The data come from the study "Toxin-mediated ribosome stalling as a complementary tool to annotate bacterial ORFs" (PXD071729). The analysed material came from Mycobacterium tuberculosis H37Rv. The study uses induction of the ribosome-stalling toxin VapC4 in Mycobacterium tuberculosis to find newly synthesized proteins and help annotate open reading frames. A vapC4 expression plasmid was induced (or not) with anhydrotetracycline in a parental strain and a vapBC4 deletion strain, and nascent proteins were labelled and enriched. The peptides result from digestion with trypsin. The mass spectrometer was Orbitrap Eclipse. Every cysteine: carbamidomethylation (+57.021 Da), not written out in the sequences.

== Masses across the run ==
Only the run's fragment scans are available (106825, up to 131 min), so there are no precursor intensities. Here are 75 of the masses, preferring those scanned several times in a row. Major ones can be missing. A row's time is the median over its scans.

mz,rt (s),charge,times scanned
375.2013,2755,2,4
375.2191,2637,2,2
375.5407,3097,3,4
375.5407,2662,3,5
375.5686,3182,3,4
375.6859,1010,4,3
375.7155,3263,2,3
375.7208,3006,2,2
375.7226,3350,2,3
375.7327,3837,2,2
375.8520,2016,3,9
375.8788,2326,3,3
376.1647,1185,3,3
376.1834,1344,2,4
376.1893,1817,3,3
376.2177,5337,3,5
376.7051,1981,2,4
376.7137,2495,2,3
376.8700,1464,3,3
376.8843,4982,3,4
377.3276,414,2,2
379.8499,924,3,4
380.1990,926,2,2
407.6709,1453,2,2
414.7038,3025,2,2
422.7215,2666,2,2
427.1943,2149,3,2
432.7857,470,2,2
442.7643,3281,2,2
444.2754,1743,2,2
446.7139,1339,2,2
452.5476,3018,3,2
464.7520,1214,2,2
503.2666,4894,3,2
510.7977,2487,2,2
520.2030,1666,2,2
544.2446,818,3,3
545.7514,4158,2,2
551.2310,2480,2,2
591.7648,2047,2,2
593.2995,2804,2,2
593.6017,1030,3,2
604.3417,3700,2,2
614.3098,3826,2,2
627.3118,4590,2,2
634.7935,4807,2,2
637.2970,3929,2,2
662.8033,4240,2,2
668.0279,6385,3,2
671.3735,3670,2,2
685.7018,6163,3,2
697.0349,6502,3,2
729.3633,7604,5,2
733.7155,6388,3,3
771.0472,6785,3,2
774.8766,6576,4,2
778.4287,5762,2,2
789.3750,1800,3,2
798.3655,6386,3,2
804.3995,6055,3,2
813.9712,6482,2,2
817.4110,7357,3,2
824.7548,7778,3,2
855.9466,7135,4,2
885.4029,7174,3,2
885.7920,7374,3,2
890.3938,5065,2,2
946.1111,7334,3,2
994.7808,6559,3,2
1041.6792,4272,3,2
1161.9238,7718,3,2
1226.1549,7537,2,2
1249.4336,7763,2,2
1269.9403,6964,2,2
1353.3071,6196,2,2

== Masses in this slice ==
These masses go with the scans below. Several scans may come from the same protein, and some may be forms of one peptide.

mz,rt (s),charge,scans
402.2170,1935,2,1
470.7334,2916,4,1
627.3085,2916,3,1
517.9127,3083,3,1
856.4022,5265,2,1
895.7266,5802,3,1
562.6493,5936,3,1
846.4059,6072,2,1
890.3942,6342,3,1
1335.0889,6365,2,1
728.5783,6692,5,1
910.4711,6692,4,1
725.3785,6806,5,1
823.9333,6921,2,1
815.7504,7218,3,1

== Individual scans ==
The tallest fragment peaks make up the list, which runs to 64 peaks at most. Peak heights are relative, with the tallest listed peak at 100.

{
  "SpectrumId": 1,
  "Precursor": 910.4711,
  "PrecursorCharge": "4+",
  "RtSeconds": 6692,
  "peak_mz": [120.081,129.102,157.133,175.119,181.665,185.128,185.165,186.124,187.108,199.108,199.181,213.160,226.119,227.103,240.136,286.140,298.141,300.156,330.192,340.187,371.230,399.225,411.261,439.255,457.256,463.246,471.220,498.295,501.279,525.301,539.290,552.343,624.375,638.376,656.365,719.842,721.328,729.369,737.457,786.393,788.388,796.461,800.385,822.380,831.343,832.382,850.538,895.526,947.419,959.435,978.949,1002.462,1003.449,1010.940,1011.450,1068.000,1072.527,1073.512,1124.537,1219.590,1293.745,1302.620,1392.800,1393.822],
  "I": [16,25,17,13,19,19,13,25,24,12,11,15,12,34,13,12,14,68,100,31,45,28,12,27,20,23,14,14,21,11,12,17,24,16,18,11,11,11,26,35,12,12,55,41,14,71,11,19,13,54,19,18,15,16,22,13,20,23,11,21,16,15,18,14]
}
Sequence: LADVVSAIGKPELVIIGANDPEAM[Oxidation]FLHTEECRK
Est. probability: 90%
Other possibilities: -
Protein: Adenosine kinase (adoK, P9WID5)
Peak labels: 832.382: y(13)^2+; 300.156: b(3); 800.385: y(13)-64^2+; 959.435: y(7); 371.230: a(4); 822.380: y(6); 340.187: internal PEL; 399.225: b(4); 439.255: internal PELV; 129.102: y(1)-18; 463.246: y(3); 1011.450: y(17)^2+ M+1; 1219.590: y(9); 1072.527: y(8); 185.128: b(2); 978.949: y(17)-64^2+; 656.365: b(7); 1392.800: b(14); 157.133: a(2); 552.343: internal PELVI; 638.376: b(13)-18^2+; 120.081: immonium F; 1010.940: y(17)^2+; 1293.745: b(13); 298.141: internal PEA; 498.295: b(5); 471.220: y(7)-18^2+; 286.140: internal ADV; 721.328: y(5)
Likely co-fragmented peptide: NMITGAAQMDGAILVVAATDGPMPQTR, 3+, precursor 910.45. Ions: 175.119: y(1); 501.279: y(4); 729.369: y(6); 786.393: y(7); 1073.512: y(10)

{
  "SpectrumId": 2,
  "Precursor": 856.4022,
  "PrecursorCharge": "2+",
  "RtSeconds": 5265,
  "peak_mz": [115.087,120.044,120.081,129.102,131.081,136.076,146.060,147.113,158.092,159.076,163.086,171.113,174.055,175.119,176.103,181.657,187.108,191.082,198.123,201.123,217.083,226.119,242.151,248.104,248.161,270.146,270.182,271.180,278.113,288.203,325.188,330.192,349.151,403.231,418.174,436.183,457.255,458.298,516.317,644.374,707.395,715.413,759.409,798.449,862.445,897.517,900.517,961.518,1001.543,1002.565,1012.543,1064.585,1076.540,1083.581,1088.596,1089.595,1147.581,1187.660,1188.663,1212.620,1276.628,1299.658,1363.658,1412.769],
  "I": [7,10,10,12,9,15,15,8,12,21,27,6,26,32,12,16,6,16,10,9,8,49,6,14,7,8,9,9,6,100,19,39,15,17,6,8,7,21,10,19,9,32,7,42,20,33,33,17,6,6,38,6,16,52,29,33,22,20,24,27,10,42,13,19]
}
Sequence: TGW[Trp->Kynurenin]SEADVM[Oxidation]AQIDLR
Est. probability: 90%
Other possibilities: -
Protein: Adenosine kinase (adoK, P9WID5)
Peak labels: 288.203: y(2); 1083.581: y(10)-64; 798.449: y(7)-64; 1299.658: y(12)-64; 1012.543: y(9)-64; 897.517: y(8)-64; 715.413: y(6); 175.119: y(1); 1212.620: y(11)-64; 1147.581: y(10); 159.076: b(2); 862.445: y(7); 644.374: y(5); 961.518: y(8); 403.231: y(3); 1076.540: y(9); 349.151: b(3); 1363.658: y(12); 158.092: y(1)-17; 1276.628: y(11); 516.317: y(4); 131.081: a(2); 271.180: y(2)-17; 436.183: b(4); 418.174: b(4)-18

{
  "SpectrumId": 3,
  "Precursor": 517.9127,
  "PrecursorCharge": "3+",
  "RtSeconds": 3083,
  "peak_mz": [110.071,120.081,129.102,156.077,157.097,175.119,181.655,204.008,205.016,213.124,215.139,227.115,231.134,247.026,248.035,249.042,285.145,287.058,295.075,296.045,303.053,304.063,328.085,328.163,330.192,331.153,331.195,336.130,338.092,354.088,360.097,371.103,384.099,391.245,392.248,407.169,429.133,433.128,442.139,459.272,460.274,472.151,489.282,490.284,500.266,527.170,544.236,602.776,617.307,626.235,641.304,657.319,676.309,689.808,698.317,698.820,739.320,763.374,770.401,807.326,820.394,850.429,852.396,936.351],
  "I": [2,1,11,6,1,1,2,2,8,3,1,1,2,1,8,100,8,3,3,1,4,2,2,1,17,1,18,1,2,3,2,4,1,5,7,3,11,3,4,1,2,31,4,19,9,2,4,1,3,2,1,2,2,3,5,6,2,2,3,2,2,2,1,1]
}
Sequence: GVNCDHVLISETAH
Est. probability: 90%
Other possibilities: -
Protein: Adenosine kinase (adoK, P9WID5)
Peak labels: 129.102: a(2); 698.820: b(13)^2+; 156.077: y(1); 698.317: y(12)^2+; 544.236: y(5); 689.808: y(12)-17^2+; 770.401: y(7); 110.071: immonium H; 657.319: y(6); 227.115: y(2); 157.097: b(2); 328.163: y(3); 641.304: y(11)^2+

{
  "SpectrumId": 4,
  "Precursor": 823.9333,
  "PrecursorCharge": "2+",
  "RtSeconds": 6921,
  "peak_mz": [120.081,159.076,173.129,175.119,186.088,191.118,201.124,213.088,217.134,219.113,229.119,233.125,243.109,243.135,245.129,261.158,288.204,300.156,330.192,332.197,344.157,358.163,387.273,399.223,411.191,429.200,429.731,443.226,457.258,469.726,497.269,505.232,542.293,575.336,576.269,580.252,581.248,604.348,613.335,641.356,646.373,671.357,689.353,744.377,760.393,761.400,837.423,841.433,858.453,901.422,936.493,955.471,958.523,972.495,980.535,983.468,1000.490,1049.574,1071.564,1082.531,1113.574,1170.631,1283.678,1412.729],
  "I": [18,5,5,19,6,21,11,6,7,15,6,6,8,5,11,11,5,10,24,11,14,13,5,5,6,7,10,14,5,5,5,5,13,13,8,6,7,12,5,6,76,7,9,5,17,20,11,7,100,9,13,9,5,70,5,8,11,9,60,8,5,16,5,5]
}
Sequence: VSLSFLVDDLVM[Oxidation]HR
Est. probability: 90%
Other possibilities: -
Protein: Adenosine kinase (adoK, P9WID5)
Peak labels: 1071.564: b(10)-18; 175.119: y(1); 120.081: immonium F; 936.493: y(8)-64; 837.423: y(7)-64; 1000.490: y(8); 901.422: y(7); 1049.574: y(9)-64; 983.468: y(8)-17; 1113.574: y(9); 1283.678: y(11)-64
Likely co-fragmented peptide: AFLEDLAVVTGGQVVNPDAGMVLR, 3+, precursor 824.44. Ions: 219.113: b(2); 288.204: y(2); 332.197: b(3); 387.273: y(3); 575.336: y(5); 576.269: b(5); 646.373: y(6); 689.353: b(6); 760.393: b(7); 761.400: y(7); 858.453: y(8); 958.523: b(9); 972.495: y(9); 1170.631: y(11); 1412.729: y(14)

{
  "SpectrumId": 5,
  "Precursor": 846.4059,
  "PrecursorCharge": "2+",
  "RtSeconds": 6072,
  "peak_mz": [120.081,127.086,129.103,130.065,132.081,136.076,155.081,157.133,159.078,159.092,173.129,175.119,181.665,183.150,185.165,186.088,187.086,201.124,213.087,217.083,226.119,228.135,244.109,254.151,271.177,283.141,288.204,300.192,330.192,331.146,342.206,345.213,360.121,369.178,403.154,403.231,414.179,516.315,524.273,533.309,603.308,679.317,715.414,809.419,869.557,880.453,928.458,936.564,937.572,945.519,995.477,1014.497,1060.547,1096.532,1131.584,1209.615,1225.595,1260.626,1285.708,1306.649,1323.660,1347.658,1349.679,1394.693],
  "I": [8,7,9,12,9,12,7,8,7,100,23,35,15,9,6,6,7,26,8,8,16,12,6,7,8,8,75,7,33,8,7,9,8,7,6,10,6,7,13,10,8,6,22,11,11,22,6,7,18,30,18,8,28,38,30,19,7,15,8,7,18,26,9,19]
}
Against scan 2, the neutral mass is about 19.99 Da lighter. Recurring here: that scan's b(2), y(1), y(2), y(3), y(4) and y(6).
Sequence: TGWSEADVMAQIDLR
Est. probability: 99%
Other possibilities: -
Protein: Adenosine kinase (adoK, P9WID5)
Peak labels: 159.092: immonium W; 288.204: y(2); 175.119: y(1); 945.519: y(8); 1131.584: y(10); 1060.547: y(9); 1347.658: y(12); 715.414: y(6); 1260.626: y(11); 403.231: y(3); 331.146: internal MAQ; 217.083: internal SE; 271.177: y(2)-17; 159.078: b(2); 516.315: y(4); 244.109: internal GW; 414.179: b(4)-18

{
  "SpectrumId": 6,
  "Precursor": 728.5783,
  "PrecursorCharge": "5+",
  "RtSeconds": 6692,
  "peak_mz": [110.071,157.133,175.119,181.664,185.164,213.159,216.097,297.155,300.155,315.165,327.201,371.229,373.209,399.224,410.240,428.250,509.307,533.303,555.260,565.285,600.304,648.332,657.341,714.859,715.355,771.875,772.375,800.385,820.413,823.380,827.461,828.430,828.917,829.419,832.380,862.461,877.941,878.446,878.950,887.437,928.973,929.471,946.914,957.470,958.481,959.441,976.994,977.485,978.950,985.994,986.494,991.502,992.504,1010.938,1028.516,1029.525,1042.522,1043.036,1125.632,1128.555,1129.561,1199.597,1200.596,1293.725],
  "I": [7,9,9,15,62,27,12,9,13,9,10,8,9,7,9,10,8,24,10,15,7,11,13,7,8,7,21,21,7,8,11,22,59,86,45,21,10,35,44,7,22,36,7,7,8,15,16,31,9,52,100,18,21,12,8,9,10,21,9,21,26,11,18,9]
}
The same neutral mass as scan 1, at another charge and at about the same time. Recurring here: scan 1's b(3), b(4), b(13), y(7), y(13)^2+ and y(17)^2+.
Sequence: LADVVSAIGKPELVIIGANDPEAM[Oxidation]FLHTEECRK
Est. probability: 90%
Other possibilities: -
Protein: Adenosine kinase (adoK, P9WID5)
Peak labels: 832.380: y(13)^2+; 800.385: y(13)-64^2+; 959.441: y(7); 300.155: b(3); 1010.938: y(17)^2+; 555.260: y(13)^3+; 1293.725: b(13); 978.950: y(17)-64^2+; 157.133: a(2); 371.229: a(4); 823.380: y(13)-18^2+; 110.071: immonium H; 957.470: y(25)^3+; 820.413: y(21)^3+; 946.914: y(15)^2+; 399.224: b(4)
Likely co-fragmented peptide: VLNTVLDDLAHETLDASTVR, 3+, precursor 728.05. Ions: 175.119: y(1); 213.159: b(2); 327.201: b(3); 428.250: b(4); 533.303: y(5); 648.332: y(6); 862.461: y(8); 991.502: y(9); 1128.555: y(10); 1199.597: y(11)

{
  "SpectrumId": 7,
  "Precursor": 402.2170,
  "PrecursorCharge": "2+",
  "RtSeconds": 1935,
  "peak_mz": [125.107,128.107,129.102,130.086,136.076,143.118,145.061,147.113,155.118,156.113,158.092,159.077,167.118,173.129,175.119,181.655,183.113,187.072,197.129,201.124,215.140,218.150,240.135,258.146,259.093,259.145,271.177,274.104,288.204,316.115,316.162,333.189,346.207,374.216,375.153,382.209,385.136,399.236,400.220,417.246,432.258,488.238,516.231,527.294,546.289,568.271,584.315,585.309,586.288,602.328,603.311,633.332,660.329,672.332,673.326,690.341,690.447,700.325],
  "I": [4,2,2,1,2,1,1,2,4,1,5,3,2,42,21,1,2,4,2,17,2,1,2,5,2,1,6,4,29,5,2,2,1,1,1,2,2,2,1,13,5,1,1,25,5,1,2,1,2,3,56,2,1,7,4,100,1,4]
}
Sequence: LSGEEIR
Est. probability: 99%
Other possibilities: -
Protein: Adenosine kinase (adoK, P9WID5)
Peak labels: 690.341: y(6); 603.311: y(5); 173.129: a(2); 288.204: y(2); 175.119: y(1); 201.124: b(2); 417.246: y(3); 672.332: y(6)-18; 271.177: y(2)-17; 158.092: y(1)-17; 316.115: internal GEE; 546.289: y(4); 258.146: b(3); 187.072: internal GE; 274.104: internal SGE; 159.077: internal GE-28; 259.093: internal EE; 240.135: b(3)-18; 183.113: b(2)-18; 586.288: y(5)-17; 399.236: y(3)-18; 516.231: b(5); 400.220: y(3)-17; 145.061: internal SG; 488.238: a(5)

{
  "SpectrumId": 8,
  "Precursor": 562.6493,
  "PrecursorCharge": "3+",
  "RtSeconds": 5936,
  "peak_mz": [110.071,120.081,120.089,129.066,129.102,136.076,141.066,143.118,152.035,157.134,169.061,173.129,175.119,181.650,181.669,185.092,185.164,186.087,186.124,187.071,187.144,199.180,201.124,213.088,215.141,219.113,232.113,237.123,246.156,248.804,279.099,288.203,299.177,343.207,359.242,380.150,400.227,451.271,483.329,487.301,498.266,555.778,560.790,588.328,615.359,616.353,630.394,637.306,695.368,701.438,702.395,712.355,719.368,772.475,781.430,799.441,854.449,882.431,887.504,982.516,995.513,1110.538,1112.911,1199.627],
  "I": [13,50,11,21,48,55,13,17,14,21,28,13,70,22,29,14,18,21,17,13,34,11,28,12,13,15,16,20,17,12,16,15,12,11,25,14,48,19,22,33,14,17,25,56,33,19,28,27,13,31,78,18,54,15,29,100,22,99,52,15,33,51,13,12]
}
Sequence: KLGLAFAADPSQQLAR
Est. probability: 99%
Other possibilities: -
Protein: Adenosine kinase (adoK, P9WID5)
Peak labels: 799.441: y(7); 702.395: y(6); 175.119: y(1); 887.504: b(9); 120.081: immonium F; 400.227: y(7)^2+; 487.301: y(4); 615.359: y(5); 701.438: b(7); 781.430: y(7)-18; 630.394: b(6); 359.242: y(3); 483.329: b(5); 246.156: y(2); 772.475: b(8); 1199.627: b(12)
Likely co-fragmented peptide: GQETYDIYMHYLR, 3+, precursor 563.60. Ions: 186.087: b(2); 288.203: y(2); 451.271: y(3); 588.328: y(4); 719.368: y(5); 882.431: y(6); 995.513: y(7); 1110.538: y(8)

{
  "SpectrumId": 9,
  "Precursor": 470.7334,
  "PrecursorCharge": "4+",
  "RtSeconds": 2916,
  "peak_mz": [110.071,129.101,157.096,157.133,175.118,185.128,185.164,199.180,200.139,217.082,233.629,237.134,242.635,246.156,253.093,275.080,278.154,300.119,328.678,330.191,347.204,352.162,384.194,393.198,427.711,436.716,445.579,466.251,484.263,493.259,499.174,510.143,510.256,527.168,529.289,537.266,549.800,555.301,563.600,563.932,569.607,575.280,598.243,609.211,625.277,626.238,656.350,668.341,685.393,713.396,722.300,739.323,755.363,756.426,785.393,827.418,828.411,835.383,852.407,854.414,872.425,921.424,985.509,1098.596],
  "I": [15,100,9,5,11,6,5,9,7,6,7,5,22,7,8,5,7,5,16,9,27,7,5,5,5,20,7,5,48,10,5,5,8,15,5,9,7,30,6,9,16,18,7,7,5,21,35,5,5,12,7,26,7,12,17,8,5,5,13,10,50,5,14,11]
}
Relative to scan 3, this peptide measures about 328.19 Da heavier. Recurring here: that scan's b(2). Moved by the same mass: scan 3's y(1) to 484.263 (y(4) here), y(2) to 555.301 (y(5) here), y(3) to 656.350 (y(6) here), y(5) to 872.425 (y(8) here), y(6) to 985.509 (y(9) here).
Sequence: GVNCDHVLISETAHTAR
Est. probability: 99%
Other possibilities: -
Protein: Adenosine kinase (adoK, P9WID5)
Peak labels: 129.101: a(2); 872.425: y(8); 484.263: y(4); 656.350: y(6); 555.301: y(5); 347.204: y(3); 242.635: y(4)^2+; 436.716: y(8)^2+; 575.280: y(15)^3+; 785.393: y(7); 328.678: y(6)^2+; 527.168: internal NCDH; 110.071: immonium H; 985.509: y(9); 175.118: y(1); 1098.596: y(10); 493.259: y(9)^2+; 854.414: y(8)-18; 537.266: y(14)^3+; 157.096: b(2); 253.093: internal DH; 246.156: y(2); 352.162: internal DHV; 233.629: y(4)-18^2+; 549.800: y(10)^2+; 278.154: y(5)^2+; 445.579: y(12)^3+; 217.082: internal SE; 237.134: internal HV; 275.080: internal NC; 466.251: y(4)-18; 384.194: y(7)-18^2+; 393.198: y(7)^2+; 427.711: y(8)-18^2+

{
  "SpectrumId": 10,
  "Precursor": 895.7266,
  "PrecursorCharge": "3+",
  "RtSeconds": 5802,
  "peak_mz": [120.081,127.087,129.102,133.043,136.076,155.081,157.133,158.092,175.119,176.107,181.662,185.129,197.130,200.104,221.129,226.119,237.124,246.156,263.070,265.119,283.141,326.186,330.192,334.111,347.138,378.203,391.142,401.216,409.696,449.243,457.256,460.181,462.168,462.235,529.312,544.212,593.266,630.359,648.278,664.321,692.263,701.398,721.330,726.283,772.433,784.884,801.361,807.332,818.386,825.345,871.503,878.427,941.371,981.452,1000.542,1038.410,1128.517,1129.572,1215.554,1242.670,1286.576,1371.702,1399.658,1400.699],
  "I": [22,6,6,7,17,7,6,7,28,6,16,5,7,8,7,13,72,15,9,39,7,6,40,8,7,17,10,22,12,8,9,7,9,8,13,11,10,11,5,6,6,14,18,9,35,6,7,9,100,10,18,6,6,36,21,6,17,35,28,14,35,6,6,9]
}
Sequence: FTCTTDVDM[Oxidation]AQIASFYPGAMSEAR
Est. probability: 99%
Other possibilities: -
Protein: Adenosine kinase (adoK, P9WID5)
Peak labels: 818.386: y(8); 981.452: y(9); 1286.576: y(12); 175.119: y(1); 1215.554: y(11); 120.081: immonium F; 721.330: y(7); 136.076: immonium Y; 1128.517: y(10); 246.156: y(2); 226.119: internal PGA; 409.696: y(8)^2+; 825.345: b(7); 593.266: y(5); 391.142: b(3)-18; 807.332: b(7)-18; 726.283: b(6); 263.070: internal DM[Oxidation]; 462.168: internal DM[Oxidation]AQ; 200.104: internal AQ; 462.235: y(4); 155.081: internal PG; 133.043: immonium C(cam); 347.138: internal M[Oxidation]AQ; 801.361: y(8)-17; 158.092: y(1)-17; 221.129: a(2); 664.321: y(6); 1399.658: y(13); 157.133: internal IA-28; 127.087: internal PG-28; 185.129: internal IA

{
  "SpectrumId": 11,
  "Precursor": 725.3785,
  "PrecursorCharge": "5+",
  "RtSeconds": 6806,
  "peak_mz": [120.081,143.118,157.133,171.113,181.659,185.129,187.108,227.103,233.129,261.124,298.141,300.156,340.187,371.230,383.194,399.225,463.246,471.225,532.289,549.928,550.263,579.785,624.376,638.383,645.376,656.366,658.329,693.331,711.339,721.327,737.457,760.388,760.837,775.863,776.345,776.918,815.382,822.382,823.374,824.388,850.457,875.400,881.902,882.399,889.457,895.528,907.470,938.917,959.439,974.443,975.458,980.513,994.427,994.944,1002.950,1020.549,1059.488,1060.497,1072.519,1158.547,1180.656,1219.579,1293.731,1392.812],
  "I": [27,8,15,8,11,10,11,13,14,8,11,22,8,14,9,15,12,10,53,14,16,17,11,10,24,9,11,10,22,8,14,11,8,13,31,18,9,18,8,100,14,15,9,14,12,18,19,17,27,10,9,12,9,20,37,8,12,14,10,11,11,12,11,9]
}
Against scan 6, this peptide measures about 16.00 Da lighter. The peaks in common include that scan's b(3), b(4), b(13) and y(7). Shifted by that mass, divided by the ion's charge: scan 6's y(13)^2+ to 824.388, y(13)^3+ to 549.928, y(15)^2+ to 938.917, y(17)^2+ to 1002.950.
Sequence: LADVVSAIGKPELVIIGANDPEAMFLHTEECRK
Est. probability: 99%
Other possibilities: -
Protein: Adenosine kinase (adoK, P9WID5)
Peak labels: 824.388: y(13)^2+; 1002.950: y(17)^2+; 120.081: immonium F; 959.439: y(7); 300.156: b(3); 711.339: y(11)^2+; 822.382: y(6); 938.917: y(15)^2+; 550.263: y(13)^3+ M+1; 157.133: a(2); 399.225: b(4); 882.399: y(14)^2+ M+1; 549.928: y(13)^3+; 371.230: a(4); 227.103: internal PE; 775.863: y(12)^2+; 1219.579: y(9); 463.246: y(3); 1059.488: y(18)^2+; 1293.731: b(13); 298.141: internal PEA; 187.108: internal VS; 1180.656: b(12); 974.443: y(16)^2+; 471.225: y(7)-18^2+; 185.129: b(2); 1072.519: y(8); 815.382: y(13)-18^2+; 881.902: y(14)^2+; 994.427: y(17)-17^2+; 656.366: b(7); 1392.812: b(14); 171.113: internal IG; 721.327: y(5); 143.118: internal IG-28; 340.187: internal PEL
Likely co-fragmented peptide: ESPYFPLHNALFDLPPYR, 3+, precursor 726.03. Ions: 532.289: y(4); 645.376: y(5); 907.470: y(7); 1020.549: y(8)

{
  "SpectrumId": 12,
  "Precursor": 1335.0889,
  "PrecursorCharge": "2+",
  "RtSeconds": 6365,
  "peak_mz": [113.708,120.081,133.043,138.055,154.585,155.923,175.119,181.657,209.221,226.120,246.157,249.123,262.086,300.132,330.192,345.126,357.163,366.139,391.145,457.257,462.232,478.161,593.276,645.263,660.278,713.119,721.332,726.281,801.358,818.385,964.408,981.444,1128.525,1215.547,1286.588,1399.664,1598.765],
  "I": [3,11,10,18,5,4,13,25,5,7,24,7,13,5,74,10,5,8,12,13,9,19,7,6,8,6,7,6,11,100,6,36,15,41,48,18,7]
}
Against scan 10, this peptide measures about 15.99 Da lighter. The peaks in common include scan 10's y(5), y(7), y(8), y(9), y(10), y(11), y(12) and y(13).
Sequence: FTCTTDVDMAQIASFYPGAMSEAR
Est. probability: 99%
Other possibilities: -
Protein: Adenosine kinase (adoK, P9WID5)
Peak labels: 818.385: y(8); 1286.588: y(12); 1215.547: y(11); 981.444: y(9); 246.157: y(2); 478.161: internal CTTD; 1399.664: y(13); 1128.525: y(10); 175.119: y(1); 262.086: internal TC; 391.145: b(3)-18; 801.358: y(8)-17; 120.081: immonium F; 133.043: immonium C(cam); 462.232: y(4); 1598.765: y(15); 593.276: y(5); 249.123: b(2); 721.332: y(7); 226.120: internal PGA; 726.281: b(6); 357.163: internal PGAM

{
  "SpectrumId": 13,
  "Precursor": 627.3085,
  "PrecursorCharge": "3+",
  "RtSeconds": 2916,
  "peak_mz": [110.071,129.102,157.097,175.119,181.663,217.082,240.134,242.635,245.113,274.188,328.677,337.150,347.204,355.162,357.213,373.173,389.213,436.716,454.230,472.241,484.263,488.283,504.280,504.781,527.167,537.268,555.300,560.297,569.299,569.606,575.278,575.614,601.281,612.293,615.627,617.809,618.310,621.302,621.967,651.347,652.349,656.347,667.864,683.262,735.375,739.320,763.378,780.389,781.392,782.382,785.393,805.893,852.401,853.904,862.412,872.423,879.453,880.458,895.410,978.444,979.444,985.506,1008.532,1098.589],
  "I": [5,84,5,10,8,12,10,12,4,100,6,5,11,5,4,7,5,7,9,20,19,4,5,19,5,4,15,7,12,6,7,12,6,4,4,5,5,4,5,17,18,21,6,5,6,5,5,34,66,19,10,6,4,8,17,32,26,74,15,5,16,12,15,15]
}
Same neutral mass as scan 9, at another charge and at about the same time. Shared peaks include that scan's y(6), y(6)^2+, y(7), y(8), y(8)^2+, y(9), y(10) and y(15)^3+.
Sequence: GVNCDHVLISETAHTAR
Est. probability: 99%
Other possibilities: -
Protein: Adenosine kinase (adoK, P9WID5)
Peak labels: 129.102: a(2); 872.423: y(8); 656.347: y(6); 484.263: y(4); 862.412: y(15)^2+; 1098.589: y(10); 555.300: y(5); 895.410: b(8); 242.635: y(4)^2+; 575.614: y(15)^3+ M+1; 985.506: y(9); 347.204: y(3); 785.393: y(7); 175.119: y(1); 853.904: y(15)-17^2+; 575.278: y(15)^3+; 436.716: y(8)^2+; 328.677: y(6)^2+; 667.864: y(12)^2+; 527.167: internal NCDH; 157.097: b(2); 683.262: b(6); 110.071: immonium H; 621.302: precursor-18^3+
Likely co-fragmented peptide: DEKVEYVDVR, 2+, precursor 626.31. Ions: 274.188: y(2); 373.173: b(3); 389.213: y(3); 472.241: b(4); 488.283: y(4); 601.281: b(5); 651.347: y(5); 780.389: y(6); 879.453: y(7); 978.444: b(8)

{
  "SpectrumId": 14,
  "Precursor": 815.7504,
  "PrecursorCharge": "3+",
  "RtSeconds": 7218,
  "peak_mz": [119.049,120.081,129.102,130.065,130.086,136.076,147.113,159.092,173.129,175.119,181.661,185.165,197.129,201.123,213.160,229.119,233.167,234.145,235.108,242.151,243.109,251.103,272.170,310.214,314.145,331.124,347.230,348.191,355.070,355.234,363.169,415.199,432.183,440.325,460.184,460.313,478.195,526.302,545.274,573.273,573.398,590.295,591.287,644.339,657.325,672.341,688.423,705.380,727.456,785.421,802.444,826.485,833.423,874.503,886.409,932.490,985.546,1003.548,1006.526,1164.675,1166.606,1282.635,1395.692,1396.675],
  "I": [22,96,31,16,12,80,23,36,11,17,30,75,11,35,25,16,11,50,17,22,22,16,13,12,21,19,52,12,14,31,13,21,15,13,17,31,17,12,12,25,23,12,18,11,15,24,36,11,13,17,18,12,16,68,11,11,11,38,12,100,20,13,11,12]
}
Sequence: LVNGAAYLFTNDYEWDLLLSK
Est. probability: 99%
Other possibilities: -
Protein: Adenosine kinase (adoK, P9WID5)
Peak labels: 120.081: immonium F; 136.076: immonium Y; 185.165: a(2); 874.503: y(7); 347.230: y(3); 234.145: y(2); 1003.548: y(8); 688.423: y(6); 159.092: immonium W; 201.123: internal LS; 129.102: y(1)-18; 460.313: y(4); 213.160: b(2); 672.341: b(7)-17; 573.398: y(5); 147.113: y(1); 243.109: internal NGA; 314.145: internal NGAA; 415.199: internal WDL; 1166.606: y(9); 331.124: internal TND; 802.444: b(8); 785.421: b(8)-17; 235.108: internal AY; 478.195: internal FTND; 229.119: internal DL; 363.169: internal FTN; 526.302: b(6); 130.086: y(1)-17; 348.191: internal AYL; 932.490: b(9)-17; 173.129: internal LS-28; 1395.692: y(11); 985.546: y(8)-18

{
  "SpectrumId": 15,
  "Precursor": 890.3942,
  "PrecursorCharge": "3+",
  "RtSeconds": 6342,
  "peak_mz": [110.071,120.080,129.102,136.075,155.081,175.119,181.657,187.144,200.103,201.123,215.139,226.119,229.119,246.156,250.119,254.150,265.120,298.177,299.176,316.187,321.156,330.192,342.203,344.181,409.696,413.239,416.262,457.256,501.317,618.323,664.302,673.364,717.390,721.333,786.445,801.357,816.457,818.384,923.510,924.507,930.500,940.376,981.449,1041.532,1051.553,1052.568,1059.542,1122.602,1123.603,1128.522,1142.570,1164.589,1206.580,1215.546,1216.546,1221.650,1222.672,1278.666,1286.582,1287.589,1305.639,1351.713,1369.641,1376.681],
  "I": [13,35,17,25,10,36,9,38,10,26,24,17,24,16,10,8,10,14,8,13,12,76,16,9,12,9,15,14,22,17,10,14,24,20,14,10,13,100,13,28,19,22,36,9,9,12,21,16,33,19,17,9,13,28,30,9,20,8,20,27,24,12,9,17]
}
Same neutral mass as scan 12, in a different charge state and at about the same time. Shared peaks include that scan's y(1), y(2), y(7), y(8), y(9), y(10), y(11) and y(12).
Sequence: FTCTTDVDMAQIASFYPGAMSEAR
Est. probability: 90%
Other possibilities: -
Protein: Adenosine kinase (adoK, P9WID5)
Peak labels: 818.384: y(8); 175.119: y(1); 981.449: y(9); 120.080: immonium F; 1216.546: y(11) M+1; 1215.546: y(11); 1287.589: y(12) M+1; 136.075: immonium Y; 940.376: b(8); 721.333: y(7); 1286.582: y(12); 1128.522: y(10); 226.119: internal PGA; 246.156: y(2); 409.696: y(8)^2+; 801.357: y(8)-17; 664.302: y(6)
Likely co-fragmented peptide: TLTLEVAQHLGDNLVR, 2+, precursor 889.99. Ions: 215.139: b(2); 316.187: b(3); 501.317: y(4); 673.364: y(6); 786.445: y(7); 923.510: y(8); 1122.602: y(10); 1278.666: b(12)

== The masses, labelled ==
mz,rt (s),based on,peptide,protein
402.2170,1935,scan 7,LSGEEIR,adoK
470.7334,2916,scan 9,GVNCDHVLISETAHTAR,adoK
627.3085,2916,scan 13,GVNCDHVLISETAHTAR,adoK
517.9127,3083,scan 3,GVNCDHVLISETAH,adoK
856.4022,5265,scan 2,TGW[Trp->Kynurenin]SEADVM[Oxidation]AQIDLR,adoK
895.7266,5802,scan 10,FTCTTDVDM[Oxidation]AQIASFYPGAMSEAR,adoK
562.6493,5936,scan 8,KLGLAFAADPSQQLAR,adoK
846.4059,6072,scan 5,TGWSEADVMAQIDLR,adoK
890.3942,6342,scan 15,FTCTTDVDMAQIASFYPGAMSEAR,adoK
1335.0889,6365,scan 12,FTCTTDVDMAQIASFYPGAMSEAR,adoK
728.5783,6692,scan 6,LADVVSAIGKPELVIIGANDPEAM[Oxidation]FLHTEECRK,adoK
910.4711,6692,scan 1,LADVVSAIGKPELVIIGANDPEAM[Oxidation]FLHTEECRK,adoK
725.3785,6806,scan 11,LADVVSAIGKPELVIIGANDPEAMFLHTEECRK,adoK
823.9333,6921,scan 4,VSLSFLVDDLVM[Oxidation]HR,adoK
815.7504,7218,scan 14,LVNGAAYLFTNDYEWDLLLSK,adoK

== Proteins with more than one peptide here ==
- Scans 1, 2, 3, 4, 5, 6, 7, 8, 9, 10, 11, 12, 13, 14 and 15: 9 peptides of Adenosine kinase (adoK, P9WID5). These scans cover residues 33-46, 85-125, 129-183 and 185-220 of its 324 residues.